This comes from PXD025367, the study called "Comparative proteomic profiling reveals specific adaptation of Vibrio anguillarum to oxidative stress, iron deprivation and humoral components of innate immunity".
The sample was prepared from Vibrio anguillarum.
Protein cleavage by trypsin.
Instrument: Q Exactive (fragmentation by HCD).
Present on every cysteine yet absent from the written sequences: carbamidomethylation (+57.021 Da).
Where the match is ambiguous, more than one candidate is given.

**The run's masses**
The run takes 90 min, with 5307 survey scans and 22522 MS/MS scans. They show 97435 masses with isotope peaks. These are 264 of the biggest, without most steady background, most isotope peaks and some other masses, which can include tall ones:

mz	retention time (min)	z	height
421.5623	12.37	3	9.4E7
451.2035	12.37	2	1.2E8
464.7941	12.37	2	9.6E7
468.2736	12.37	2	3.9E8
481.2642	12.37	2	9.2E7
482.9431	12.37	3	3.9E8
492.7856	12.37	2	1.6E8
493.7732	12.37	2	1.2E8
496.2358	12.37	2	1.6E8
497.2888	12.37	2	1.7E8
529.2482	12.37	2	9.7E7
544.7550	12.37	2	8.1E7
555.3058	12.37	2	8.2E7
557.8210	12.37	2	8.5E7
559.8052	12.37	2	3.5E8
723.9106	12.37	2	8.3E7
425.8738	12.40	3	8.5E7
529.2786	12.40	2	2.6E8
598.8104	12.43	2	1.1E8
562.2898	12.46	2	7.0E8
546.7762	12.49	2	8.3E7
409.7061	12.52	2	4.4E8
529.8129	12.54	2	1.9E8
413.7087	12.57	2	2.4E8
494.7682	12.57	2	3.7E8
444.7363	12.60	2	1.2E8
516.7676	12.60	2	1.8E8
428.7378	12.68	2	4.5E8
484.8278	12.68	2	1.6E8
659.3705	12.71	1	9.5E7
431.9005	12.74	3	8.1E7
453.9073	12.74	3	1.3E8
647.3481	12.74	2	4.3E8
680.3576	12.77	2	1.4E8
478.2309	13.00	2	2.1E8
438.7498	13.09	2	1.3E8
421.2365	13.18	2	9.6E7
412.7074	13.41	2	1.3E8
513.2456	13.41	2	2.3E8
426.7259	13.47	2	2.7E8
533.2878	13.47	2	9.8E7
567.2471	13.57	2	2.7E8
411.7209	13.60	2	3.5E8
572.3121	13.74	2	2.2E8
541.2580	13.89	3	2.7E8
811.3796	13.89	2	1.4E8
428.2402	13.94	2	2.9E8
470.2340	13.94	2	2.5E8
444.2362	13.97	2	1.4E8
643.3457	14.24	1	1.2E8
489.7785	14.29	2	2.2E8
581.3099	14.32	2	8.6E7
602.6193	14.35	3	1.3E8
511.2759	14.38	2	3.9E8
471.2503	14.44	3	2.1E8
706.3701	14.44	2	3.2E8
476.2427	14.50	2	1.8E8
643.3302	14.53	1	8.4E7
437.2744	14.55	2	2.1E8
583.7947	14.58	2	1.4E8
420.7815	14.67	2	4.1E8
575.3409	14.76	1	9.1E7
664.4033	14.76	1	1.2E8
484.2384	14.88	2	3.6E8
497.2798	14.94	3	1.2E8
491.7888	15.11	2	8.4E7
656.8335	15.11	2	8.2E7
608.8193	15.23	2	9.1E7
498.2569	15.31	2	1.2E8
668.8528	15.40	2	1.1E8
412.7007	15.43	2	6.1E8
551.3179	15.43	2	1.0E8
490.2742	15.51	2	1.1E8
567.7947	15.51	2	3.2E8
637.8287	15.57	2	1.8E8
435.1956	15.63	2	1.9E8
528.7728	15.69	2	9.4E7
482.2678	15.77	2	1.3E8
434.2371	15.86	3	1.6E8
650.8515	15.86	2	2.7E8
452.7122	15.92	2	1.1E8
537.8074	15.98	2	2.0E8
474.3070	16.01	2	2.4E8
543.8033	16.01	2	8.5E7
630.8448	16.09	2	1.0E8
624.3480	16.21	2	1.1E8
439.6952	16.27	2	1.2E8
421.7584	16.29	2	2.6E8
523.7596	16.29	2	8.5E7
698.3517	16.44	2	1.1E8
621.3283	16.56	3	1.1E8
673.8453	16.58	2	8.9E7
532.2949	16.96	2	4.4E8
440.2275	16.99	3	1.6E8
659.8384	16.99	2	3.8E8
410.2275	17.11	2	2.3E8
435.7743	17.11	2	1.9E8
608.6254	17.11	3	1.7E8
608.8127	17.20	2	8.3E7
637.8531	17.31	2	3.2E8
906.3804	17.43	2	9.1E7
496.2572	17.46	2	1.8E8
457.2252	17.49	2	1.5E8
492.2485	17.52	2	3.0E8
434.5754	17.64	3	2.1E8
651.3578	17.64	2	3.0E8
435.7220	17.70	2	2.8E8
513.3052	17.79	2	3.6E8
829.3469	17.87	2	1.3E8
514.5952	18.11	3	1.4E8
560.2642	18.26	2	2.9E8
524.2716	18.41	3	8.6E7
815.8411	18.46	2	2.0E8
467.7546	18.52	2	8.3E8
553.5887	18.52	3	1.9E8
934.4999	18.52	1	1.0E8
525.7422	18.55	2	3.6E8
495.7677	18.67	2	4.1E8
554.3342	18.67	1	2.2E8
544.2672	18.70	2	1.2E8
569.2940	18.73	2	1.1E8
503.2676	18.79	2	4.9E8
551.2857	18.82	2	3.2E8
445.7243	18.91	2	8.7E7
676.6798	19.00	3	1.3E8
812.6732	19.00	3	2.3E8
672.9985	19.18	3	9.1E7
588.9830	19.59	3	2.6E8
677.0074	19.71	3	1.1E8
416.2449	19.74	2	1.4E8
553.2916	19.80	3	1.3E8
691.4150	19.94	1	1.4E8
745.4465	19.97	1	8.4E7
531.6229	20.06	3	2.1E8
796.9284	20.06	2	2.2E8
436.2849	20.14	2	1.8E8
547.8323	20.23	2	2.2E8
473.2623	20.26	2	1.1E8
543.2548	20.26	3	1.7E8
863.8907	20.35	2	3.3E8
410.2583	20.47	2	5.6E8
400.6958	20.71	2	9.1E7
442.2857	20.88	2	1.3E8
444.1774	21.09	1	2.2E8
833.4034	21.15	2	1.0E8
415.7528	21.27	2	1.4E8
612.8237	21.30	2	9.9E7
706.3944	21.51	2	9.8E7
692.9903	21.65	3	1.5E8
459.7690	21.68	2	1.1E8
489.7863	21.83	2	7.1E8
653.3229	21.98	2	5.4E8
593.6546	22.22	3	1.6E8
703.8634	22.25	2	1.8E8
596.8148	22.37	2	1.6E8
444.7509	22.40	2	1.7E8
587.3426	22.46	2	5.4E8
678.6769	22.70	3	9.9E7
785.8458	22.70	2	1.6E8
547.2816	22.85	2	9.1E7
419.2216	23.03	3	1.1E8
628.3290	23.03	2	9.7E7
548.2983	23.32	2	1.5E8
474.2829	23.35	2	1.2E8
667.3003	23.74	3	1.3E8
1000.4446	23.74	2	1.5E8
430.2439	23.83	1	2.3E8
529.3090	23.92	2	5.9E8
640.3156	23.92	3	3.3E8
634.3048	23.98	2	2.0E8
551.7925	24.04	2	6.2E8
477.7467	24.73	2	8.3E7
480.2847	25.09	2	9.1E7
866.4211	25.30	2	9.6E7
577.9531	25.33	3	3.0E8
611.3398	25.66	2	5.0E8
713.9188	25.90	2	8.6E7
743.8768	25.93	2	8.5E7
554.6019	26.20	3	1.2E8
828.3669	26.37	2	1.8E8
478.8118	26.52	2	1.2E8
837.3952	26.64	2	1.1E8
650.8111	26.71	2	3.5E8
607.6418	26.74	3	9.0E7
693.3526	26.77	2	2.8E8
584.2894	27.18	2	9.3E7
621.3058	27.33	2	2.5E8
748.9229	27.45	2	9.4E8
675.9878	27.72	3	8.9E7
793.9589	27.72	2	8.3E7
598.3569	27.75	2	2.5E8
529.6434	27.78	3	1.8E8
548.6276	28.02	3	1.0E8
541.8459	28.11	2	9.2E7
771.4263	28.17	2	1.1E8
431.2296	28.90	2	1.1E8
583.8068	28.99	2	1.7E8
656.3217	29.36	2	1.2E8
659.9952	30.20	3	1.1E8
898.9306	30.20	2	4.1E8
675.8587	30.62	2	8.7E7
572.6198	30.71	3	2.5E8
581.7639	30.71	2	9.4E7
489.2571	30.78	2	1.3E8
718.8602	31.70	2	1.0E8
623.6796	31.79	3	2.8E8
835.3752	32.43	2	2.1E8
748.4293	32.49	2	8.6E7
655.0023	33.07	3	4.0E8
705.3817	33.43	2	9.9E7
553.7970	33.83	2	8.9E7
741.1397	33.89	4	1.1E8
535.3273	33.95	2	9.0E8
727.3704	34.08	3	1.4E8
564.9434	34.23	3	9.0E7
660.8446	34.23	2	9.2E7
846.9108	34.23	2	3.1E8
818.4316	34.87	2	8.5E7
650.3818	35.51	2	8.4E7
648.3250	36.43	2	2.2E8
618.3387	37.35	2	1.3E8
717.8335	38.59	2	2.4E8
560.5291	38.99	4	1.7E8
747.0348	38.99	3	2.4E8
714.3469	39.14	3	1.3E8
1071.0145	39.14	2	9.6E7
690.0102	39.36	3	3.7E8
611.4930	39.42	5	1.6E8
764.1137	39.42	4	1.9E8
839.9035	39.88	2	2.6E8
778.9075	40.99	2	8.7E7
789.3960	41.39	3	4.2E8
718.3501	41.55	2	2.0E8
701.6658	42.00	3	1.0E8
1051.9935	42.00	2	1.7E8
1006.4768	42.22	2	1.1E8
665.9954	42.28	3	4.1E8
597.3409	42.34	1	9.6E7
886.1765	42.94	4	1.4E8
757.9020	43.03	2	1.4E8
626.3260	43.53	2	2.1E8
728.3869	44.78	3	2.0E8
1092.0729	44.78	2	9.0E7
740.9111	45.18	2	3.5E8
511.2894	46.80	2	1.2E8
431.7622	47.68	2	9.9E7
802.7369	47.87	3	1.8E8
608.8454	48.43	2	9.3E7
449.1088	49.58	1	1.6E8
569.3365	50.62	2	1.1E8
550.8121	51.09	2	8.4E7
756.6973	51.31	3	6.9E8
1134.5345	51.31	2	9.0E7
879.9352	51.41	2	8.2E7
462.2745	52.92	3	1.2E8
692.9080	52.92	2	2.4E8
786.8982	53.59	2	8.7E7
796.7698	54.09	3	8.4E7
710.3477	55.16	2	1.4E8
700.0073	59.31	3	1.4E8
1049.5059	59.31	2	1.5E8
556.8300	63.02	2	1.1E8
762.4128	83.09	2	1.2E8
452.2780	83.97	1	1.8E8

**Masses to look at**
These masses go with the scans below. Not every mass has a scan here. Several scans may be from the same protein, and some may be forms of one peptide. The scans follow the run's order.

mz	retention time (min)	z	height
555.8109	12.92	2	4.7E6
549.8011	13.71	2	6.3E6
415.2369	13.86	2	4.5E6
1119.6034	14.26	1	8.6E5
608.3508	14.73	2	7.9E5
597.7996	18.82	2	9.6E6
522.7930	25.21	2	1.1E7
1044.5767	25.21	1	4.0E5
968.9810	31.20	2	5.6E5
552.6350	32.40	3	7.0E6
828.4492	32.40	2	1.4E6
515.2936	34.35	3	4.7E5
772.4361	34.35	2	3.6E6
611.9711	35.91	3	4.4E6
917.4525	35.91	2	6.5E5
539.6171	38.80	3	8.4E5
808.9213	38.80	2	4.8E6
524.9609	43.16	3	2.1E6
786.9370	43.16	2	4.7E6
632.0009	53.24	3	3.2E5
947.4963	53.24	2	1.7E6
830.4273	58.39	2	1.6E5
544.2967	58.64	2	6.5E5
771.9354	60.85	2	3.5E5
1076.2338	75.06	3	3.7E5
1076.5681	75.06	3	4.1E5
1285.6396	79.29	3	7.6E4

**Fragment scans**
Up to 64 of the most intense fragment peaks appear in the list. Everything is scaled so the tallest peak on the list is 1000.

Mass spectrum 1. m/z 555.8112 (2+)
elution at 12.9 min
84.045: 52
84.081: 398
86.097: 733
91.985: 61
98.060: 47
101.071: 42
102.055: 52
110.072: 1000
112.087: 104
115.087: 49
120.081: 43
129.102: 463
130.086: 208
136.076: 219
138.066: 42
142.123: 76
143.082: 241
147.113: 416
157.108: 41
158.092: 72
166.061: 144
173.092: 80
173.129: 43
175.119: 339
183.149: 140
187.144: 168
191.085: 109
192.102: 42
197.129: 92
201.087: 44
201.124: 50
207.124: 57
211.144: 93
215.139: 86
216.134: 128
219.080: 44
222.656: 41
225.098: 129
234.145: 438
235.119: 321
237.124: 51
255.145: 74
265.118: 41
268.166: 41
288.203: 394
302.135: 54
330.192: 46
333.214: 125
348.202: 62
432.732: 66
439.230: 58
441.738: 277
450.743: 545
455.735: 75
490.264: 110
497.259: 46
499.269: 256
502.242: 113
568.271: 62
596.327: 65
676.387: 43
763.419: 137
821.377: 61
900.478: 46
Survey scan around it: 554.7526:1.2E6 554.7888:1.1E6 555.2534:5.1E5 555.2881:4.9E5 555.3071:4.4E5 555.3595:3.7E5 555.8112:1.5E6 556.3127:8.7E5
Suggested sequence: LPHSTLEVSK (0.99)
Source protein: Protein tas (PL14_03730, A0ABD4QRD6)
Explained peaks:
m/z 84.05: immonium E-18
m/z 84.08: immonium K-17
m/z 86.10: immonium L/I
m/z 102.06: immonium E
m/z 110.07: immonium H
m/z 129.10: y1-18
m/z 130.09: y1-17
m/z 147.11: y1
m/z 183.15: a2
m/z 187.14: int TL-28
m/z 197.13: int TL-18
m/z 207.12: int PH-28
m/z 211.14: b2
m/z 215.14: int TL
m/z 216.13: y2-18
m/z 225.10: int HS
m/z 234.15: y2
m/z 235.12: int PH
m/z 330.19: b3-18
m/z 333.21: y3
m/z 348.20: b3
m/z 439.23: int HSTL
m/z 441.74: y8-18^2
m/z 450.74: y8^2
m/z 490.26: y9-18^2
m/z 499.27: y9^2
m/z 676.39: y6
m/z 763.42: y7
m/z 900.48: y8

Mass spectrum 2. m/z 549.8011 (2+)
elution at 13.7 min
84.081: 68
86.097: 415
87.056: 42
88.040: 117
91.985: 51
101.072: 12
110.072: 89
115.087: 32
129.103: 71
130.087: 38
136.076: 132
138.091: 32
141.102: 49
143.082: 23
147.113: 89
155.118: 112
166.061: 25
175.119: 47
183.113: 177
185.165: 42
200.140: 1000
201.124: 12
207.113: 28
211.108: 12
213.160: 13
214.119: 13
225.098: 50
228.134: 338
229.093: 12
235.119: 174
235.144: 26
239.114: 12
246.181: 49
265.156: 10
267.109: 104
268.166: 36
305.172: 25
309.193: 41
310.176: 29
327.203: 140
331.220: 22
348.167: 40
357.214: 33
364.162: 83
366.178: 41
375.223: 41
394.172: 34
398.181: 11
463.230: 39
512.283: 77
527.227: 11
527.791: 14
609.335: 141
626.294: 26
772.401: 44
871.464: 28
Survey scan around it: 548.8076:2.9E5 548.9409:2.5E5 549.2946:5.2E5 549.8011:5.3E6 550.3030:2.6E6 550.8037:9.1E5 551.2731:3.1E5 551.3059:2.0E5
Suggested sequence: NLVYPHEVK (0.99)
Source protein: Nucleoside diphosphate kinase regulator (rnk, A0A191W824)
Explained peaks:
m/z 84.08: immonium K-17
m/z 86.10: immonium L/I
m/z 87.06: a1
m/z 110.07: immonium H
m/z 129.10: y1-18
m/z 130.09: y1-17
m/z 136.08: immonium Y
m/z 147.11: y1
m/z 185.17: int LV-28
m/z 200.14: a2
m/z 211.11: b2-17
m/z 213.16: int LV
m/z 228.13: b2
m/z 235.12: int PH
m/z 239.11: int HE-28
m/z 246.18: y2
m/z 267.11: int HE
m/z 305.17: y5^2
m/z 309.19: b3-18
m/z 310.18: b3-17
m/z 327.20: b3
m/z 348.17: int HEV-18
m/z 357.21: y3-18
m/z 364.16: int PHE
m/z 366.18: int HEV
m/z 375.22: y3
m/z 398.18: int YPH
m/z 463.23: int PHEV
m/z 512.28: y4
m/z 527.23: int YPHE
m/z 609.34: y5
m/z 772.40: y6
m/z 871.46: y7

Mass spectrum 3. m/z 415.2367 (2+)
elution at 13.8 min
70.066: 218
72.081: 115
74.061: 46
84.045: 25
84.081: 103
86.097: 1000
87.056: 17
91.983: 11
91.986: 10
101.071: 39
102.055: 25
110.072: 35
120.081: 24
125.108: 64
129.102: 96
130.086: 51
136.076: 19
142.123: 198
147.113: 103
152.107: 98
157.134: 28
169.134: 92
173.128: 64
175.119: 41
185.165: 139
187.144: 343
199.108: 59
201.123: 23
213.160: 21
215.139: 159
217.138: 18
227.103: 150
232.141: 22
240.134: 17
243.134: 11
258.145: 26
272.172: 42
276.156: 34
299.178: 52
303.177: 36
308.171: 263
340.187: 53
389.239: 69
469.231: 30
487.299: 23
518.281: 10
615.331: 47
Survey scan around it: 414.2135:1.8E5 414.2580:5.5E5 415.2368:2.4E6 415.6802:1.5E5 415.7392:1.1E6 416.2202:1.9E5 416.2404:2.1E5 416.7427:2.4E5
Suggested sequence: LTPELEK (0.85)
Source protein: Nucleoside diphosphate kinase regulator (rnk, A0A191W824)
Explained peaks:
m/z 70.07: immonium P
m/z 74.06: immonium T
m/z 84.05: immonium E-18
m/z 84.08: immonium K-17
m/z 86.10: immonium L/I
m/z 102.06: immonium E
m/z 129.10: y1-18
m/z 130.09: y1-17
m/z 147.11: y1
m/z 187.14: a2
m/z 199.11: int TP
m/z 215.14: b2
m/z 227.10: int PE
m/z 243.13: int EL
m/z 258.15: y2-18
m/z 276.16: y2
m/z 308.17: y5^2
m/z 340.19: int PEL
m/z 389.24: y3
m/z 469.23: int PELE
m/z 518.28: y4
m/z 615.33: y5

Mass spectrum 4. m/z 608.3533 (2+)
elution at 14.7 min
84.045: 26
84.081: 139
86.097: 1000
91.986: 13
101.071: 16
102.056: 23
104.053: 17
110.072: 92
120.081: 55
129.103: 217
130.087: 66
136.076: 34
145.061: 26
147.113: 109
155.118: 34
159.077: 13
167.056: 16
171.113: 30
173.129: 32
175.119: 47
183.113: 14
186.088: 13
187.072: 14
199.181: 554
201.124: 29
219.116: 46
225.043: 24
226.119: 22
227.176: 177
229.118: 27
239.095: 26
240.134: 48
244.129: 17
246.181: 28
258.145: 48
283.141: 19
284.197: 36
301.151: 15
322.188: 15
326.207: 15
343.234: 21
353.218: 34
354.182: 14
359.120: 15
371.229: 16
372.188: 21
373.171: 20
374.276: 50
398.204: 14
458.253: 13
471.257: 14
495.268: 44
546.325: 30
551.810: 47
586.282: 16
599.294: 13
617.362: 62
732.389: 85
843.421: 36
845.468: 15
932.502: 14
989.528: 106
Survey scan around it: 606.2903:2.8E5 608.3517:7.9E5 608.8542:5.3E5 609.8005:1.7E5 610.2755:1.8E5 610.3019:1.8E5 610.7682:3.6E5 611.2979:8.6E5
Suggested sequence: ILGSIDAGDKVK (0.99)
Source protein: SH3 domain-containing protein (EAY07_05955, A0AAW4AFY6)
Explained peaks:
m/z 84.08: immonium K-17
m/z 86.10: immonium L/I
m/z 129.10: y1-18
m/z 130.09: y1-17
m/z 145.06: int GS
m/z 147.11: y1
m/z 159.08: int DA-28
m/z 171.11: int LG
m/z 173.13: int SI-28
m/z 183.11: int SI-18
m/z 187.07: int DA
m/z 199.18: a2
m/z 201.12: int SI
m/z 227.18: b2
m/z 229.12: int ID
m/z 240.13: int LGS-18
m/z 244.13: int DK
m/z 246.18: y2
m/z 258.15: int LGS
m/z 284.20: b3
m/z 301.15: int GDK
m/z 343.23: a4
m/z 353.22: b4-18
m/z 359.12: int DAGD
m/z 371.23: b4
m/z 372.19: int AGDK
m/z 373.17: int GSID
m/z 374.28: y3
m/z 495.27: y10^2
m/z 546.33: y5
m/z 551.81: y11^2
m/z 617.36: y6
m/z 732.39: y7
m/z 845.47: y8
m/z 932.50: y9
m/z 989.53: y10

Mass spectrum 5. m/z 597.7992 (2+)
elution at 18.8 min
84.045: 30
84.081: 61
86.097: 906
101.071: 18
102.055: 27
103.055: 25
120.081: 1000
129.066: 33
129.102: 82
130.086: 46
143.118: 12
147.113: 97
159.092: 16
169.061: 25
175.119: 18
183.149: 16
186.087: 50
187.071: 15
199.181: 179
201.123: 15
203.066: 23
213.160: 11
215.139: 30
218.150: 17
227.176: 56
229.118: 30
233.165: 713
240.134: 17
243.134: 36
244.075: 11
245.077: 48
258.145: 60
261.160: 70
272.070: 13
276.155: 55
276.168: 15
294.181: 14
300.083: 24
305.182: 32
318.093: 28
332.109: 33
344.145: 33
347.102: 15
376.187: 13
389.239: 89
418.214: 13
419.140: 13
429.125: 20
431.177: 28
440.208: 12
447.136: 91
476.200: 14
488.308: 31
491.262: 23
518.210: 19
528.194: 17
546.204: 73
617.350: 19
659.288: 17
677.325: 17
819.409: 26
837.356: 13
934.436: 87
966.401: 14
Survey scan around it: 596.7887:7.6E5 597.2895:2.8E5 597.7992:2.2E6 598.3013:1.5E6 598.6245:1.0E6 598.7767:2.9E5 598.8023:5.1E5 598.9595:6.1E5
Suggested sequence: FIDSDEVIEK (0.99)
Source protein: Nucleoside diphosphate kinase regulator (rnk, A0A191W824)
Explained peaks:
m/z 84.05: immonium E-18
m/z 84.08: immonium K-17
m/z 86.10: immonium L/I
m/z 102.06: immonium E
m/z 120.08: immonium F
m/z 129.10: y1-18
m/z 130.09: y1-17
m/z 147.11: y1
m/z 201.12: int ID-28
m/z 203.07: int DS
m/z 213.16: int VI
m/z 215.14: int IE-28
m/z 229.12: int ID
m/z 233.17: a2
m/z 243.13: int IE
m/z 245.08: int DE
m/z 258.15: y2-18
m/z 261.16: b2
m/z 276.16: y2
m/z 300.08: int DSD-18
m/z 318.09: int DSD
m/z 332.11: int SDE
m/z 344.15: int DEV
m/z 376.19: b3
m/z 389.24: y3
m/z 431.18: int IDSD
m/z 447.14: int DSDE
m/z 488.31: y4
m/z 617.35: y5
m/z 819.41: y7
m/z 934.44: y8

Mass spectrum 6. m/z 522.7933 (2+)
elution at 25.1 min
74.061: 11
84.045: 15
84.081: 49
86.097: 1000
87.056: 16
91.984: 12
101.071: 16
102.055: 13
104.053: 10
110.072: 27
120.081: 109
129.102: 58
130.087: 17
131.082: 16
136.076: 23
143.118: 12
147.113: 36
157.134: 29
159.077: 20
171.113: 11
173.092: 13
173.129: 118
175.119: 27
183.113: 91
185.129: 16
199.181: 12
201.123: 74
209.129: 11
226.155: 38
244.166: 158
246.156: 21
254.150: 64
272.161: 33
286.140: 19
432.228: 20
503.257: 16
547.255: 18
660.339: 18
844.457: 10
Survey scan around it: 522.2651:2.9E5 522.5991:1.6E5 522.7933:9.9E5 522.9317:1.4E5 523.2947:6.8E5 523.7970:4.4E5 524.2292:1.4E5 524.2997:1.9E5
Suggested sequence: ISALLDGMPK (0.99)
Source protein: Nucleoside diphosphate kinase regulator (rnk, A0A191W824)
Explained peaks:
m/z 84.08: immonium K-17
m/z 86.10: immonium L/I
m/z 104.05: immonium M
m/z 129.10: y1-18
m/z 130.09: y1-17
m/z 131.08: int SA-28
m/z 147.11: y1
m/z 157.13: int AL-28
m/z 159.08: int SA
m/z 173.13: a2
m/z 183.11: b2-18
m/z 185.13: int AL
m/z 201.12: b2
m/z 226.16: y2-18
m/z 244.17: y2
m/z 254.15: b3-18
m/z 272.16: b3
m/z 286.14: int LDG
m/z 432.23: y4
m/z 547.26: y5
m/z 660.34: y6
m/z 844.46: y8

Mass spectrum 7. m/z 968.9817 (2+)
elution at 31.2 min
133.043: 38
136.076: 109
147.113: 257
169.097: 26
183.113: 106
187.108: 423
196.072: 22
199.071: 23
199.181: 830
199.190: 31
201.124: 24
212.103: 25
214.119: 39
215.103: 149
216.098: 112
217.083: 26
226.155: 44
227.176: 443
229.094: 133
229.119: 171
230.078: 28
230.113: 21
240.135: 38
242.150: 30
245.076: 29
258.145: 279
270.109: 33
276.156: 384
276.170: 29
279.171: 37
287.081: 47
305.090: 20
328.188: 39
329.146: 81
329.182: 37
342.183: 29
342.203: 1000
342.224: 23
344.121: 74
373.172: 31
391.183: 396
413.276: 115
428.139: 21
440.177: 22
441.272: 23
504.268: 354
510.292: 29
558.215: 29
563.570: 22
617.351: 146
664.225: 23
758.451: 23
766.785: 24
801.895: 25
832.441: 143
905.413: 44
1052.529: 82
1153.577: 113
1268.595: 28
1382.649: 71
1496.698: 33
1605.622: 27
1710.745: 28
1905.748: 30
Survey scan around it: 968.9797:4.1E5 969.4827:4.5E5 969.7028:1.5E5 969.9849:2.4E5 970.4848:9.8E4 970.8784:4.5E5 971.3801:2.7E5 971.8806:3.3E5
Suggested sequence: LLDVNNDTGYSQIIDEK (0.99)
Source protein: SH3 domain-containing protein (EAY07_05955, A0AAW4AFY6)
Explained peaks:
m/z 136.08: immonium Y
m/z 147.11: y1
m/z 187.11: int DV-28
m/z 199.07: int DT-18
m/z 199.18: a2
m/z 201.12: int LD-28
m/z 214.12: int VN
m/z 215.10: int DV
m/z 216.10: int SQ
m/z 217.08: int DT
m/z 227.18: b2
m/z 229.09: int NN
m/z 229.12: int LD
m/z 230.08: int ND
m/z 242.15: int QI
m/z 245.08: int DE
m/z 258.15: y2-18
m/z 276.16: y2
m/z 328.19: int LDV
m/z 329.15: int DVN
m/z 329.18: int SQI
m/z 342.20: b3
m/z 344.12: int NND
m/z 373.17: y3-18
m/z 391.18: y3
m/z 413.28: a4
m/z 441.27: b4
m/z 504.27: y4
m/z 617.35: y5
m/z 832.44: y7
m/z 1052.53: y9
m/z 1153.58: y10
m/z 1268.60: y11
m/z 1382.65: y12
m/z 1496.70: y13

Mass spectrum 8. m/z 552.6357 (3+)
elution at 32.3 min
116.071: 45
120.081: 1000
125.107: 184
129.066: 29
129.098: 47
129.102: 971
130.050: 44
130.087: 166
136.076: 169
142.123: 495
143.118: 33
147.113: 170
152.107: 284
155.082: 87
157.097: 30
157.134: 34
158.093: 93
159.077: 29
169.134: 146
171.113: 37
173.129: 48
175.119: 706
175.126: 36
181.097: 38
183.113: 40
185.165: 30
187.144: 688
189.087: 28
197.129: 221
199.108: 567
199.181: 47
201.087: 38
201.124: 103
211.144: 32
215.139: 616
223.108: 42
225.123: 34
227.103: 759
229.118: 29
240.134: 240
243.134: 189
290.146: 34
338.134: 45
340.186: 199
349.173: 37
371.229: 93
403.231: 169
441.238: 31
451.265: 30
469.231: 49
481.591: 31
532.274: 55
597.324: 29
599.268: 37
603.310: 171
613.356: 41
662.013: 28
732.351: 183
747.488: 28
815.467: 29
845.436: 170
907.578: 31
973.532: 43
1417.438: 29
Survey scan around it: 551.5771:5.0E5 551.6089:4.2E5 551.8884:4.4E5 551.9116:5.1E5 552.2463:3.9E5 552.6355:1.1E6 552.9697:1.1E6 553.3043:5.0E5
Suggested sequence: LTPELEKLEAELDR (0.99)
Source protein: Nucleoside diphosphate kinase regulator (rnk, A0A191W824)
Explained peaks:
m/z 158.09: y1-17
m/z 175.12: y1
m/z 187.14: a2
m/z 197.13: b2-18
m/z 215.14: b2
m/z 290.15: y2
m/z 340.19: int PEL
m/z 371.23: int LEK
m/z 403.23: y3
m/z 441.24: b4
m/z 469.23: int PELE
m/z 532.27: y4
m/z 597.32: int PELEK
m/z 603.31: y5
m/z 732.35: y6
m/z 845.44: y7
m/z 973.53: y8

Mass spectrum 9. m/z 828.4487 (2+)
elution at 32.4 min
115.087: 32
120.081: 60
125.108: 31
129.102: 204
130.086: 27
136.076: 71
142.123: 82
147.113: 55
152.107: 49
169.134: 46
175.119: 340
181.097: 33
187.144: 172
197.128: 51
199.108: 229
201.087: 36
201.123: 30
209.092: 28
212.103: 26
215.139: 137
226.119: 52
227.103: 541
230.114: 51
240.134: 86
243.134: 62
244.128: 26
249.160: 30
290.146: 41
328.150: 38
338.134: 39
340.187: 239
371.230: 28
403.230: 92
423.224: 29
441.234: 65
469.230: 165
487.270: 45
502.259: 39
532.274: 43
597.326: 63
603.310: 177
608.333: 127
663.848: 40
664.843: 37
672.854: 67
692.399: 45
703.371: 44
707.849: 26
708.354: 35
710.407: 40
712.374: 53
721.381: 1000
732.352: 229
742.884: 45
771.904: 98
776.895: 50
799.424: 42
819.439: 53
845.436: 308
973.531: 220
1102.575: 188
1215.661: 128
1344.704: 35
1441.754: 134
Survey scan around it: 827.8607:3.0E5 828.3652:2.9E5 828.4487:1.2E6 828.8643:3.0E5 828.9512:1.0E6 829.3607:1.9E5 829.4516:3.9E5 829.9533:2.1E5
The same neutral mass as scan 8, at another charge and at about the same time. Recurring here: that scan's y1, y2, y3, y4, y5, y6, y7 and y8.
Suggested sequence: LTPELEKLEAELDR (0.99)
Source protein: Nucleoside diphosphate kinase regulator (rnk, A0A191W824)
Explained peaks:
m/z 175.12: y1
m/z 181.10: int TP-18
m/z 187.14: a2
m/z 197.13: b2-18
m/z 199.11: int TP
m/z 201.09: int EA
m/z 209.09: int PE-18
m/z 215.14: b2
m/z 227.10: int PE
m/z 243.13: int EL
m/z 290.15: y2
m/z 328.15: int TPE
m/z 340.19: int PEL
m/z 371.23: int LEK
m/z 403.23: y3
m/z 423.22: y7^2
m/z 441.23: b4
m/z 469.23: int PELE
m/z 487.27: y8^2
m/z 532.27: y4
m/z 597.33: int PELEK
m/z 603.31: y5
m/z 608.33: y10^2
m/z 663.85: y11-18^2
m/z 672.85: y11^2
m/z 710.41: int PELEKL
m/z 712.37: y12-18^2
m/z 721.38: y12^2
m/z 732.35: y6
m/z 771.90: y13^2
m/z 819.44: precursor-18^2
m/z 845.44: y7
m/z 973.53: y8
m/z 1102.58: y9
m/z 1215.66: y10
m/z 1344.70: y11
m/z 1441.75: y12

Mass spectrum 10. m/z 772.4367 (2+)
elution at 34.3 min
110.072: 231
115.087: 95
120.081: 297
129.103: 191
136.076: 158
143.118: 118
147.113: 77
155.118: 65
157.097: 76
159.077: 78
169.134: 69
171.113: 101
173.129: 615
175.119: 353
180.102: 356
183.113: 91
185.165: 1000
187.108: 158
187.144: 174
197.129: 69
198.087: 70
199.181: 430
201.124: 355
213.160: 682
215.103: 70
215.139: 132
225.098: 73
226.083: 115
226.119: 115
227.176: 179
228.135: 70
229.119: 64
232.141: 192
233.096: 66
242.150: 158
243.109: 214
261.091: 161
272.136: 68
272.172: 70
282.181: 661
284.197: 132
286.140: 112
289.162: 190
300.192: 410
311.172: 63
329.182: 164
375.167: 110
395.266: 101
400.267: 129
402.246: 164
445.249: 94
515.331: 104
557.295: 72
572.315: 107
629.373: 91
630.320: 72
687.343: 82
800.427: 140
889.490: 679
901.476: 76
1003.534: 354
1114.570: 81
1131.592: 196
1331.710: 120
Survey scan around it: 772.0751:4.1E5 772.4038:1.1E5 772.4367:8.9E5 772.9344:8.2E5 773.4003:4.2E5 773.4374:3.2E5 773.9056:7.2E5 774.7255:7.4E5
Suggested sequence: IVSIQNPYNLLNR (0.99)
Source protein: Protein tas (PL14_03730, A0ABD4QRD6)
Explained peaks:
m/z 136.08: immonium Y
m/z 173.13: int SI-28
m/z 175.12: y1
m/z 183.11: int SI-18
m/z 185.17: a2
m/z 187.11: int VS
m/z 201.12: int SI
m/z 213.16: b2
m/z 228.14: int NL
m/z 242.15: int IQ
m/z 243.11: int QN
m/z 272.14: y2-17
m/z 282.18: b3-18
m/z 289.16: y2
m/z 300.19: b3
m/z 311.17: int SIQ-18
m/z 329.18: int SIQ
m/z 375.17: int NPY
m/z 395.27: b4-18
m/z 402.25: y3
m/z 445.25: y7^2
m/z 515.33: y4
m/z 629.37: y5
m/z 889.49: y7
m/z 1003.53: y8
m/z 1114.57: y9-17
m/z 1131.59: y9
m/z 1331.71: y11
Further peaks fit a co-eluting peptide: IIGIDLGTTNSCVAVLDGDKPR/3 at m/z 772.08, with b2 227.18, y2 272.17, b3 284.20, y3 400.27, y5 572.32, y6 687.34, y7 800.43

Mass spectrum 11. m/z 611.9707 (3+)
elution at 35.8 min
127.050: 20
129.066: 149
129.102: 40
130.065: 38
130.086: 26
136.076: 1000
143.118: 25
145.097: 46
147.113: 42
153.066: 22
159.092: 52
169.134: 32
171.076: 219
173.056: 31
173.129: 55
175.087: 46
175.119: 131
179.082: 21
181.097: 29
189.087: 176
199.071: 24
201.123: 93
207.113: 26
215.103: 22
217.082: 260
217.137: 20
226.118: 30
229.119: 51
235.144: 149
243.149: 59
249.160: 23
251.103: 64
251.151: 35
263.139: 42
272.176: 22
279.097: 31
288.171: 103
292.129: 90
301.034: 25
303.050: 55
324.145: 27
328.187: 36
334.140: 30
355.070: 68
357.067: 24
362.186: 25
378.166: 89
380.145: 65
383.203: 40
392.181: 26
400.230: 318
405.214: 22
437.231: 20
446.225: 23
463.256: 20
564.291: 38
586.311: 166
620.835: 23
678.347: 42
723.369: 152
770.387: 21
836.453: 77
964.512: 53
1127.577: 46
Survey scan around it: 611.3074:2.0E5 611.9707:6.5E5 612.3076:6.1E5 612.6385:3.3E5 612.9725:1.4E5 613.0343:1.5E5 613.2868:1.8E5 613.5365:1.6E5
Suggested sequence: TDYVDLYQLHWPQR (0.99)
Source protein: Protein tas (PL14_03730, A0ABD4QRD6)
Explained peaks:
m/z 136.08: immonium Y
m/z 159.09: immonium W
m/z 175.12: y1
m/z 189.09: a2
m/z 199.07: b2-18
m/z 201.12: int DL-28
m/z 215.10: int VD
m/z 217.08: b2
m/z 226.12: int PQ
m/z 229.12: int DL
m/z 235.14: int YV-28
m/z 251.10: int DY-28
m/z 251.15: int LH
m/z 263.14: int YV
m/z 279.10: int DY
m/z 292.13: int YQ
m/z 324.15: int HW
m/z 328.19: int VDL
m/z 362.19: y5^2
m/z 378.17: int DYV
m/z 380.15: b3
m/z 383.20: y3-17
m/z 392.18: int DLY
m/z 400.23: y3
m/z 405.21: int LYQ
m/z 437.23: int LHW
m/z 564.29: y8^2
m/z 586.31: y4
m/z 620.84: y9^2
m/z 678.35: y10^2
m/z 723.37: y5
m/z 836.45: y6
m/z 964.51: y7
m/z 1127.58: y8

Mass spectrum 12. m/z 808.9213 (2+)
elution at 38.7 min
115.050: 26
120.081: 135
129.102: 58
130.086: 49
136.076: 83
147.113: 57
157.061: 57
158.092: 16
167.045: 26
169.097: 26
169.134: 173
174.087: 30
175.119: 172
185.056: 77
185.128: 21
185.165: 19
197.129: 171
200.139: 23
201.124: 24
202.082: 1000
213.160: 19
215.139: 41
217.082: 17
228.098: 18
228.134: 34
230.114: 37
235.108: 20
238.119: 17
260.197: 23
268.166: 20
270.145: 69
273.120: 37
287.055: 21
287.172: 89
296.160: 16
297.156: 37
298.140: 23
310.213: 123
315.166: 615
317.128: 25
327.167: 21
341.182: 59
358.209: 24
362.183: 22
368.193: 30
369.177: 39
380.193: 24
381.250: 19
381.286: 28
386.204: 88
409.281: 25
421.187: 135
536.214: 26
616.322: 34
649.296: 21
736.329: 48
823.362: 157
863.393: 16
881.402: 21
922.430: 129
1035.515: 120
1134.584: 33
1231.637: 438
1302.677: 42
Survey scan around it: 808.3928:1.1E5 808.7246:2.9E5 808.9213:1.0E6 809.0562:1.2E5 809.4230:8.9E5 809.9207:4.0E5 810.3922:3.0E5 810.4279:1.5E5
Suggested sequence: SNLAPVLVSSLDMDR (0.99)
Source protein: Nucleoside diphosphate kinase regulator (rnk, A0A191W824)
Explained peaks:
m/z 158.09: y1-17
m/z 169.10: int AP
m/z 169.13: int PV-28
m/z 174.09: a2
m/z 175.12: y1
m/z 185.06: b2-17
m/z 185.13: int LA
m/z 185.17: int VL-28
m/z 197.13: int PV
m/z 200.14: int NL-28
m/z 201.12: int SL
m/z 202.08: b2
m/z 213.16: int VL
m/z 228.13: int NL
m/z 268.17: int APV
m/z 273.12: y2-17
m/z 287.17: a3
m/z 297.16: b3-18
m/z 298.14: b3-17
m/z 310.21: int PVL
m/z 315.17: b3
m/z 358.21: a4
m/z 368.19: b4-18
m/z 369.18: b4-17
m/z 381.25: int LAPV
m/z 386.20: b4
m/z 409.28: int PVLV
m/z 421.19: y3
m/z 536.21: y4
m/z 616.32: y11^2
m/z 649.30: y5
m/z 736.33: y6
m/z 823.36: y7
m/z 922.43: y8
m/z 1035.52: y9
m/z 1134.58: y10
m/z 1231.64: y11
m/z 1302.68: y12

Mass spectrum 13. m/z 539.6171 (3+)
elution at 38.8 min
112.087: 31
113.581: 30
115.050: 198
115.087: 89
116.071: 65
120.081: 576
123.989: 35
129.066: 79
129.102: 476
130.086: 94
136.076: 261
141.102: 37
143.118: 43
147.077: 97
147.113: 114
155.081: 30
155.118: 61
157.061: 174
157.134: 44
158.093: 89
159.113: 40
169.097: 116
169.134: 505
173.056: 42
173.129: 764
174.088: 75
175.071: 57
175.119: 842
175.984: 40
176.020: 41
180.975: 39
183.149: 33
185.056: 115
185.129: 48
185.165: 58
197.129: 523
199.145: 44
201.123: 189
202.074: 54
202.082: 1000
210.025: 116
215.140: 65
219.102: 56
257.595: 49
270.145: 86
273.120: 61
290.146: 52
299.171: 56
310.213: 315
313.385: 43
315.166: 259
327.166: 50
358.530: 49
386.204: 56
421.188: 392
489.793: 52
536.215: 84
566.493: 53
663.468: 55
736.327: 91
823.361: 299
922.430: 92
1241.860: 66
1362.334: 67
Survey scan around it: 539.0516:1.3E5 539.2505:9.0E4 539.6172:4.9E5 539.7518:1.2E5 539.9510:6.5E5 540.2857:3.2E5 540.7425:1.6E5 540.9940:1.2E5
The same neutral mass as scan 12, at another charge and at about the same time. Recurring here: scan 12's b3, b4, y1, y3, y4, y6, y7 and y8.
Suggested sequence: SNLAPVLVSSLDMDR (0.99)
Source protein: Nucleoside diphosphate kinase regulator (rnk, A0A191W824)
Explained peaks:
m/z 112.09: immonium R-17
m/z 158.09: y1-17
m/z 174.09: a2
m/z 175.12: y1
m/z 185.06: b2-17
m/z 202.08: b2
m/z 273.12: y2-17
m/z 290.15: y2
m/z 299.17: int NLA
m/z 310.21: int PVL
m/z 315.17: b3
m/z 386.20: b4
m/z 421.19: y3
m/z 536.22: y4
m/z 736.33: y6
m/z 823.36: y7
m/z 922.43: y8

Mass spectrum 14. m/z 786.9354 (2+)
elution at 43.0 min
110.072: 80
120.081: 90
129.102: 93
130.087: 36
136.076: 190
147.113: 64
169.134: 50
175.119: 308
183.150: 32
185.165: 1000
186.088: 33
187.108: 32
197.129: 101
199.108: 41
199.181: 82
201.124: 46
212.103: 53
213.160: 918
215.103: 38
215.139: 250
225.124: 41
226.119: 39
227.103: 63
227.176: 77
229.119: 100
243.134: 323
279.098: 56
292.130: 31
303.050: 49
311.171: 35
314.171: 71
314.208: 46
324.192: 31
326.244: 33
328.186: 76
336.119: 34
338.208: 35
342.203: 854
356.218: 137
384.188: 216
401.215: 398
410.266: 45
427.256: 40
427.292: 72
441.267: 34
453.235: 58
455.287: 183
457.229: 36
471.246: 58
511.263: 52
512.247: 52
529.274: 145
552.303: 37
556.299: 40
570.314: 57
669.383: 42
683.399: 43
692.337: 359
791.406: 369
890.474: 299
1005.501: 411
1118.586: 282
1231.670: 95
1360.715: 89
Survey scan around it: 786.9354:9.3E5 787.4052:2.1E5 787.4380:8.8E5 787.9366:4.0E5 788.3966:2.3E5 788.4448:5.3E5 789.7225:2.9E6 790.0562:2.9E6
Suggested sequence: VIEILDVVYQPER (0.99)
Source protein: Nucleoside diphosphate kinase regulator (rnk, A0A191W824)
Explained peaks:
m/z 136.08: immonium Y
m/z 175.12: y1
m/z 185.17: a2
m/z 187.11: int DV-28
m/z 199.11: int PE-28
m/z 199.18: int IL-28
m/z 201.12: int LD-28
m/z 213.16: b2
m/z 215.10: int DV
m/z 215.14: int IE-28
m/z 225.12: int IE-18
m/z 226.12: int QP
m/z 227.10: int PE
m/z 227.18: int IL
m/z 229.12: int LD
m/z 243.13: int IE
m/z 292.13: int YQ
m/z 314.17: int DVV
m/z 314.21: a3
m/z 324.19: b3-18
m/z 328.19: int LDV
m/z 338.21: int IEI-18
m/z 342.20: b3
m/z 356.22: int IEI
m/z 384.19: y3-17
m/z 401.22: y3
m/z 427.26: int LDVV
m/z 427.29: a4
m/z 455.29: b4
m/z 471.25: int EILD
m/z 511.26: y4-18
m/z 512.25: y4-17
m/z 529.27: y4
m/z 683.40: b6
m/z 692.34: y5
m/z 791.41: y6
m/z 890.47: y7
m/z 1005.50: y8
m/z 1118.59: y9
m/z 1231.67: y10
m/z 1360.72: y11

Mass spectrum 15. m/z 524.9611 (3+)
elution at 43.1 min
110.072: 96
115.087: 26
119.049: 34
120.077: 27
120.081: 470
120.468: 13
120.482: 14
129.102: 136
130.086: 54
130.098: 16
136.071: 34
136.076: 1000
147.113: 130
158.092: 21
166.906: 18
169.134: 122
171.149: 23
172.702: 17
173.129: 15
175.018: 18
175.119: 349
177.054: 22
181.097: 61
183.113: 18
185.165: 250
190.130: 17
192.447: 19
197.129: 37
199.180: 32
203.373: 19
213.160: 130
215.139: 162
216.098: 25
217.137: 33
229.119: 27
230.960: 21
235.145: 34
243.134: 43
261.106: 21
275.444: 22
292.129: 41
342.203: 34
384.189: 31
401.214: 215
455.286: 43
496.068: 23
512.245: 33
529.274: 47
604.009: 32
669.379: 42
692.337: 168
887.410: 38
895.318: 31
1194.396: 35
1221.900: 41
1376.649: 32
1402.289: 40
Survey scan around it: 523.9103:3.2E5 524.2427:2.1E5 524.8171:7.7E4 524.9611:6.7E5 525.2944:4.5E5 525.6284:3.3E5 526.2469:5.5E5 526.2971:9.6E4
Same neutral mass as scan 14, at another charge and at about the same time. Recurring here: that scan's b2, b3, b4, y1, y3, y4 and y5.
Suggested sequence: VIEILDVVYQPER (0.99)
Source protein: Nucleoside diphosphate kinase regulator (rnk, A0A191W824)
Explained peaks:
m/z 136.08: immonium Y
m/z 158.09: y1-17
m/z 175.12: y1
m/z 185.17: a2
m/z 213.16: b2
m/z 215.14: int IE-28
m/z 229.12: int LD
m/z 243.13: int IE
m/z 292.13: int YQ
m/z 342.20: b3
m/z 384.19: y3-17
m/z 401.21: y3
m/z 455.29: b4
m/z 512.25: y4-17
m/z 529.27: y4
m/z 692.34: y5

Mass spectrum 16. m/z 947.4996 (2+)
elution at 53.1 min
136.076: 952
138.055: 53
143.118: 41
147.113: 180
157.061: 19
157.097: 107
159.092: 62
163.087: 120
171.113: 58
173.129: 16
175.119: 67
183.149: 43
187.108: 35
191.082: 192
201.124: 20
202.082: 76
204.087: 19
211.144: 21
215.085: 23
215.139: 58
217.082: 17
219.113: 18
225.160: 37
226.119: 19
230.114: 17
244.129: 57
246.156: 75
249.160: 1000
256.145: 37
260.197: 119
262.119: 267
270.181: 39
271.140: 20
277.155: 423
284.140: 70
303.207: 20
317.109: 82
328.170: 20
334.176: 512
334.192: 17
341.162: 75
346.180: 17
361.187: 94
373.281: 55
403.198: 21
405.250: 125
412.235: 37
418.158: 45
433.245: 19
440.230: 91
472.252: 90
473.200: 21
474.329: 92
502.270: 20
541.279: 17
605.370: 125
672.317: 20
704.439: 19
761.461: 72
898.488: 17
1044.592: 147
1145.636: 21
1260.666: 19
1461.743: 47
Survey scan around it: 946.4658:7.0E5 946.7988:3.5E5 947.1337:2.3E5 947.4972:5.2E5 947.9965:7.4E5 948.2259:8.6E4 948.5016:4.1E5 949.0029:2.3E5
Suggested sequence: YIGVSNDTPWGVMTLLK (0.99)
Source protein: Protein tas (PL14_03730, A0ABD4QRD6)
Explained peaks:
m/z 136.08: immonium Y
m/z 143.12: int IG-28
m/z 147.11: y1
m/z 157.10: int GV
m/z 159.09: immonium W
m/z 171.11: int IG
m/z 187.11: int VS
m/z 202.08: int SN
m/z 215.14: int TL
m/z 217.08: int DT
m/z 226.12: int GVS-18
m/z 244.13: int GVS
m/z 249.16: a2
m/z 256.15: int PW-28
m/z 260.20: y2
m/z 270.18: int IGV
m/z 277.16: b2
m/z 284.14: int PW
m/z 317.11: int SND
m/z 328.17: int MTL-18
m/z 334.18: b3
m/z 341.16: int PWG
m/z 346.18: int MTL
m/z 373.28: y3
m/z 405.25: a4
m/z 418.16: int SNDT
m/z 433.25: b4
m/z 440.23: int PWGV
m/z 474.33: y4
m/z 502.27: b5-18
m/z 605.37: y5
m/z 672.32: int PWGVMT
m/z 704.44: y6
m/z 761.46: y7
m/z 1044.59: y9
m/z 1145.64: y10
m/z 1260.67: y11
m/z 1461.74: y13

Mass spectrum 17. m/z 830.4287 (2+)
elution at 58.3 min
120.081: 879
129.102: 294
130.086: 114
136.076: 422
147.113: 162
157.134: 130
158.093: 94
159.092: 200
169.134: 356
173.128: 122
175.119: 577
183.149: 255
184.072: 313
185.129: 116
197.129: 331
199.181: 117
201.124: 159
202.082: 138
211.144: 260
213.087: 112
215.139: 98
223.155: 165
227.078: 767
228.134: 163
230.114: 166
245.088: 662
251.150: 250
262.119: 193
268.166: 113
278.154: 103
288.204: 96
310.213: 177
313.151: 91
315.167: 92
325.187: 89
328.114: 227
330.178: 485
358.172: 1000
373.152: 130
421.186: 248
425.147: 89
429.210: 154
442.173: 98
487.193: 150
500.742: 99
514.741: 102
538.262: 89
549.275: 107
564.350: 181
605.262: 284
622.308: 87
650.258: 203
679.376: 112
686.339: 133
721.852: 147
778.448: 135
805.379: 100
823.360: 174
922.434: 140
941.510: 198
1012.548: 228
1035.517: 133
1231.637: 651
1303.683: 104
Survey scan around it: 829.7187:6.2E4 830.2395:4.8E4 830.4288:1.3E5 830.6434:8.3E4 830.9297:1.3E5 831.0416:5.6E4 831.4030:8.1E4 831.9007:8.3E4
Compared with scan 13, the neutral mass is about 43.01 Da heavier. The peaks in common include scan 13's y1, y3, y7 and y8. Moved by the same mass: that scan's b2 to 245.09, b3 to 358.17, b4 to 429.21.
Suggested sequence: (+43.01)-SNLAPVLVSSLDMDR (0.90)
Source protein: Nucleoside diphosphate kinase regulator (rnk, A0A191W824)
Explained peaks:
m/z 158.09: y1-17
m/z 175.12: y1
m/z 227.08: b2-18
m/z 245.09: b2
m/z 268.17: int APV
m/z 310.21: int PVL
m/z 330.18: a3
m/z 358.17: b3
m/z 421.19: y3
m/z 429.21: b4
m/z 823.36: y7
m/z 922.43: y8
m/z 1035.52: y9
m/z 1231.64: y11

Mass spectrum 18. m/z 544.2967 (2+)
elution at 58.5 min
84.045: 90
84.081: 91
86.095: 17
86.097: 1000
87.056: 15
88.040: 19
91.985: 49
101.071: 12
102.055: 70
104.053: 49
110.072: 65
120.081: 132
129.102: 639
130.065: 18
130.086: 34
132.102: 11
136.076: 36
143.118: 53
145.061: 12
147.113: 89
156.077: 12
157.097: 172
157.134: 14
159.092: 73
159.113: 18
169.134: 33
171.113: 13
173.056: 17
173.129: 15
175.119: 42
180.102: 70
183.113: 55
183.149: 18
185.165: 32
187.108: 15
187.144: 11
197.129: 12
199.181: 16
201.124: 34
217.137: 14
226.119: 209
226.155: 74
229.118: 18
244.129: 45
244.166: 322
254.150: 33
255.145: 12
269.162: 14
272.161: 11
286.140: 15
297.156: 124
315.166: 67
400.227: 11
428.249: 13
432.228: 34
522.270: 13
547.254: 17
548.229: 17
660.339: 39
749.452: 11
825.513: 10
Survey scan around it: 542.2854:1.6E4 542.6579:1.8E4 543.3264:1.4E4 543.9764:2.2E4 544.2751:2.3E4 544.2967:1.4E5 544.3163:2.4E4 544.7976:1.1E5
Relative to scan 6, this peptide measures about 43.01 Da heavier. Recurring here: scan 6's y1, y2, y4, y5 and y6. Shifted by that mass: that scan's b2 to 244.13, b3 to 315.17.
Suggested sequence: (+43.01)-ISALLDGMPK (0.90)
Source protein: Nucleoside diphosphate kinase regulator (rnk, A0A191W824)
Explained peaks:
m/z 84.08: immonium K-17
m/z 86.10: immonium L/I
m/z 88.04: immonium D
m/z 104.05: immonium M
m/z 129.10: a1
m/z 130.09: y1-17
m/z 145.06: int DG-28
m/z 147.11: y1
m/z 157.10: b1
m/z 173.06: int DG
m/z 201.12: int LD-28
m/z 226.12: b2-18
m/z 226.16: y2-18
m/z 229.12: int LD
m/z 244.13: b2
m/z 244.17: y2
m/z 254.15: int SAL-18
m/z 272.16: int SAL
m/z 286.14: int LDG
m/z 297.16: b3-18
m/z 315.17: b3
m/z 428.25: b4
m/z 432.23: y4
m/z 547.25: y5
m/z 660.34: y6

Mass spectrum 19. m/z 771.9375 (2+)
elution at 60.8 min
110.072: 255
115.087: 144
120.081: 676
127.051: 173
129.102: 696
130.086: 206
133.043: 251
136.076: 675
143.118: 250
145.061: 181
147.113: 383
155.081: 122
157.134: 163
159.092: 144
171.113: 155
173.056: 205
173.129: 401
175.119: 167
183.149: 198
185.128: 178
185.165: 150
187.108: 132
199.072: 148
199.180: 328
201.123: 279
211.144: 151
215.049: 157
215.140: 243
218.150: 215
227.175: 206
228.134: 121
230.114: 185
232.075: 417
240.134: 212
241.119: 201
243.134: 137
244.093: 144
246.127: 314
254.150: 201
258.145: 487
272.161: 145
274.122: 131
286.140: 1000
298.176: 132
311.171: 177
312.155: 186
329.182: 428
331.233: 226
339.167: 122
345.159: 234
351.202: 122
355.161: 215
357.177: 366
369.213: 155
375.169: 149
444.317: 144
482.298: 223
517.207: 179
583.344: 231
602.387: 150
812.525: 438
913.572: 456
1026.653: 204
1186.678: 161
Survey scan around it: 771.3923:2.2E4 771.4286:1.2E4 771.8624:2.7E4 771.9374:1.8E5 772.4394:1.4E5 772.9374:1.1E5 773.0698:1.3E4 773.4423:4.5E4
Suggested sequence: unassigned

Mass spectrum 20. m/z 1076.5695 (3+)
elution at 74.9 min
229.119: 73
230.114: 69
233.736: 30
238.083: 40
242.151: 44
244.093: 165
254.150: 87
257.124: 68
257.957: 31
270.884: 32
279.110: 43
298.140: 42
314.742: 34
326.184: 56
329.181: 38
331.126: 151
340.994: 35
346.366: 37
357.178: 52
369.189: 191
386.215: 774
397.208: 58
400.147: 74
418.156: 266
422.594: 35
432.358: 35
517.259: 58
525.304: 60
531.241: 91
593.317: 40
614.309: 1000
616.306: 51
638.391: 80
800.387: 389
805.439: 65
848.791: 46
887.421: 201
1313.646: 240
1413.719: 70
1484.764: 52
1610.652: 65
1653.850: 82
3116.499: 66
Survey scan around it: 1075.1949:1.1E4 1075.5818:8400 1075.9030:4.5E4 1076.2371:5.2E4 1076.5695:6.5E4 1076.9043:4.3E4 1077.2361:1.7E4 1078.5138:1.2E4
Suggested sequence: SSQDISVFAPVGSALLGLAVGQQLSWPMPGGR as its M+2 isotope (0.90)
Source protein: Nucleoside diphosphate kinase regulator (rnk, A0A191W824)
Explained peaks:
m/z 229.12: int DI
m/z 242.15: int QL
m/z 244.09: int QD
m/z 254.15: int PVG
m/z 257.12: int QQ
m/z 329.18: int QLS
m/z 331.13: int SQD
m/z 357.18: int QDI
m/z 369.19: y4-17
m/z 386.22: y4
m/z 400.15: b4-18
m/z 418.16: b4
m/z 517.26: y5
m/z 525.30: int PVGSAL
m/z 531.24: b5
m/z 614.31: y6
m/z 800.39: y7
m/z 887.42: y8
m/z 1313.65: y12
m/z 1653.85: y16

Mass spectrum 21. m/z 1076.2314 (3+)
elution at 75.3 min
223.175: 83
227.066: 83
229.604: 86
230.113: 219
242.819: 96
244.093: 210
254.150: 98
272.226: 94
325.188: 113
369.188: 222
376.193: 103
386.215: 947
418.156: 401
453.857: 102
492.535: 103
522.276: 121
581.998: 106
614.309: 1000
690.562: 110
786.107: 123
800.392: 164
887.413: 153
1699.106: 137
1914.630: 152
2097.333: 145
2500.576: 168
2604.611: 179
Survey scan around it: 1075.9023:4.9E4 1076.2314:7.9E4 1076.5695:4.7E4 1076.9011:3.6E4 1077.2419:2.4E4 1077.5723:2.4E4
Suggested sequence: SSQDISVFAPVGSALLGLAVGQQLSWPMPGGR as its M+1 isotope (0.55)
Source protein: Nucleoside diphosphate kinase regulator (rnk, A0A191W824), if the peptide is right
Explained peaks:
m/z 244.09: int QD
m/z 254.15: int PVG
m/z 325.19: int APVG
m/z 369.19: y4-17
m/z 386.22: y4
m/z 418.16: b4
m/z 614.31: y6
m/z 800.39: y7
m/z 887.41: y8

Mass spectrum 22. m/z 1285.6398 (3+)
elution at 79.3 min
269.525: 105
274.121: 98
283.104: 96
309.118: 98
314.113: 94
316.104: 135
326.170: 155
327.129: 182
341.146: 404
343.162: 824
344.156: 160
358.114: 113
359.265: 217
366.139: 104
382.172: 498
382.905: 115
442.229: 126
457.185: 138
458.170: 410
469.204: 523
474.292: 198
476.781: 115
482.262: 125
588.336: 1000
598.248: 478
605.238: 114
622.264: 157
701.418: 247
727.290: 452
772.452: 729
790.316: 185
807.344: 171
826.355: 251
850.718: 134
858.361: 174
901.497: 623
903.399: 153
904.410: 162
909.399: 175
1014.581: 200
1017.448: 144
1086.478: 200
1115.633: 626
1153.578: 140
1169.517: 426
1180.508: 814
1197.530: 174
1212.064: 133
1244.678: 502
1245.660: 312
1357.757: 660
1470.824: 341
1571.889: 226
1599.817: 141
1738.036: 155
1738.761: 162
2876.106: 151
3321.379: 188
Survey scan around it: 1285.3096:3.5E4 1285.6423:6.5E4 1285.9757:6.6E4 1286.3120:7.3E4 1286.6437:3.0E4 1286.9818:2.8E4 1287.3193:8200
Suggested sequence: QTNMFGQLNYPYPDQQEEVTLIETLEALNDLVK as its M+1 isotope (0.98)
Source protein: Protein tas (PL14_03730, A0ABD4QRD6)
Explained peaks:
m/z 327.13: b3-17
m/z 341.15: int PDQ
m/z 343.16: int LND
m/z 344.16: b3
m/z 359.27: y3
m/z 442.23: int NDLV
m/z 457.19: b4-18
m/z 458.17: b4-17
m/z 469.20: int PDQQ
m/z 474.29: y4
m/z 588.34: y5
m/z 598.25: int PDQQE
m/z 605.24: b5-17
m/z 622.26: b5
m/z 701.42: y6
m/z 727.29: int PDQQEE
m/z 772.45: y7
m/z 790.32: b7-17
m/z 807.34: b7
m/z 901.50: y8
m/z 903.40: b8-17
m/z 904.41: b8-17 iso1
m/z 1014.58: y9
m/z 1017.45: b9-17
m/z 1115.63: y10
m/z 1180.51: b10-17
m/z 1197.53: b10
m/z 1244.68: y11
m/z 1357.76: y12
m/z 1571.89: y14

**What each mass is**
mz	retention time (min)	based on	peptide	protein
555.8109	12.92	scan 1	LPHSTLEVSK	Protein tas (A0ABD4QRD6)
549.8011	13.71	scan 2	NLVYPHEVK	rnk
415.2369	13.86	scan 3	LTPELEK	rnk
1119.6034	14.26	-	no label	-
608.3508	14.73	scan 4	ILGSIDAGDKVK	SH3 domain-containing protein (A0AAW4AFY6)
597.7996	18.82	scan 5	FIDSDEVIEK	rnk
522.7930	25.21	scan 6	ISALLDGMPK	rnk
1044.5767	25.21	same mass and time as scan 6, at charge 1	ISALLDGMPK	rnk
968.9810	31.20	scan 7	LLDVNNDTGYSQIIDEK	SH3 domain-containing protein (A0AAW4AFY6)
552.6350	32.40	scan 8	LTPELEKLEAELDR	rnk
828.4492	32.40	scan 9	LTPELEKLEAELDR	rnk
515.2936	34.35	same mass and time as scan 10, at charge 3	IVSIQNPYNLLNR	Protein tas (A0ABD4QRD6)
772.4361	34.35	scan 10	IVSIQNPYNLLNR	Protein tas (A0ABD4QRD6)
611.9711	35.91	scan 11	TDYVDLYQLHWPQR	Protein tas (A0ABD4QRD6)
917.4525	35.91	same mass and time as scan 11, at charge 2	TDYVDLYQLHWPQR	Protein tas (A0ABD4QRD6)
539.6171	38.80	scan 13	SNLAPVLVSSLDMDR	rnk
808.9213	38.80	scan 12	SNLAPVLVSSLDMDR	rnk
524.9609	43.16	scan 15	VIEILDVVYQPER	rnk
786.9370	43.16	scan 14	VIEILDVVYQPER	rnk
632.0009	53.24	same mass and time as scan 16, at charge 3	YIGVSNDTPWGVMTLLK	Protein tas (A0ABD4QRD6)
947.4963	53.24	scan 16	YIGVSNDTPWGVMTLLK	Protein tas (A0ABD4QRD6)
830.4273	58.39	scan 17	(+43.01)-SNLAPVLVSSLDMDR	rnk
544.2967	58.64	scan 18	(+43.01)-ISALLDGMPK	rnk
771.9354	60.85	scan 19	no label	-
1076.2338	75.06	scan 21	SSQDISVFAPVGSALLGLAVGQQLSWPMPGGR as its M+1 isotope (uncertain)	rnk, if the peptide is right
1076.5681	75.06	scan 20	SSQDISVFAPVGSALLGLAVGQQLSWPMPGGR as its M+2 isotope	rnk
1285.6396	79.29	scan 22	QTNMFGQLNYPYPDQQEEVTLIETLEALNDLVK as its M+1 isotope	Protein tas (A0ABD4QRD6)

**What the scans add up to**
- Scans 1, 10, 11, 16 and 22: 5 peptides of Protein tas (PL14_03730, A0ABD4QRD6). These scans cover residues 6-15, 121-167, 173-189 and 199-211 of its 344 residues.
- Scans 2, 3, 5, 6, 8, 9, 12, 13, 14, 15, 17, 18 and 20: 8 peptides of Nucleoside diphosphate kinase regulator (rnk, A0A191W824). These scans cover residues 2-40, 64-114 and 117-129 of its 135 residues. Scan 21 may belong here too.
- Scans 4 and 7: 2 peptides of SH3 domain-containing protein (EAY07_05955, A0AAW4AFY6). These scans cover residues 42-70 of its 202 residues.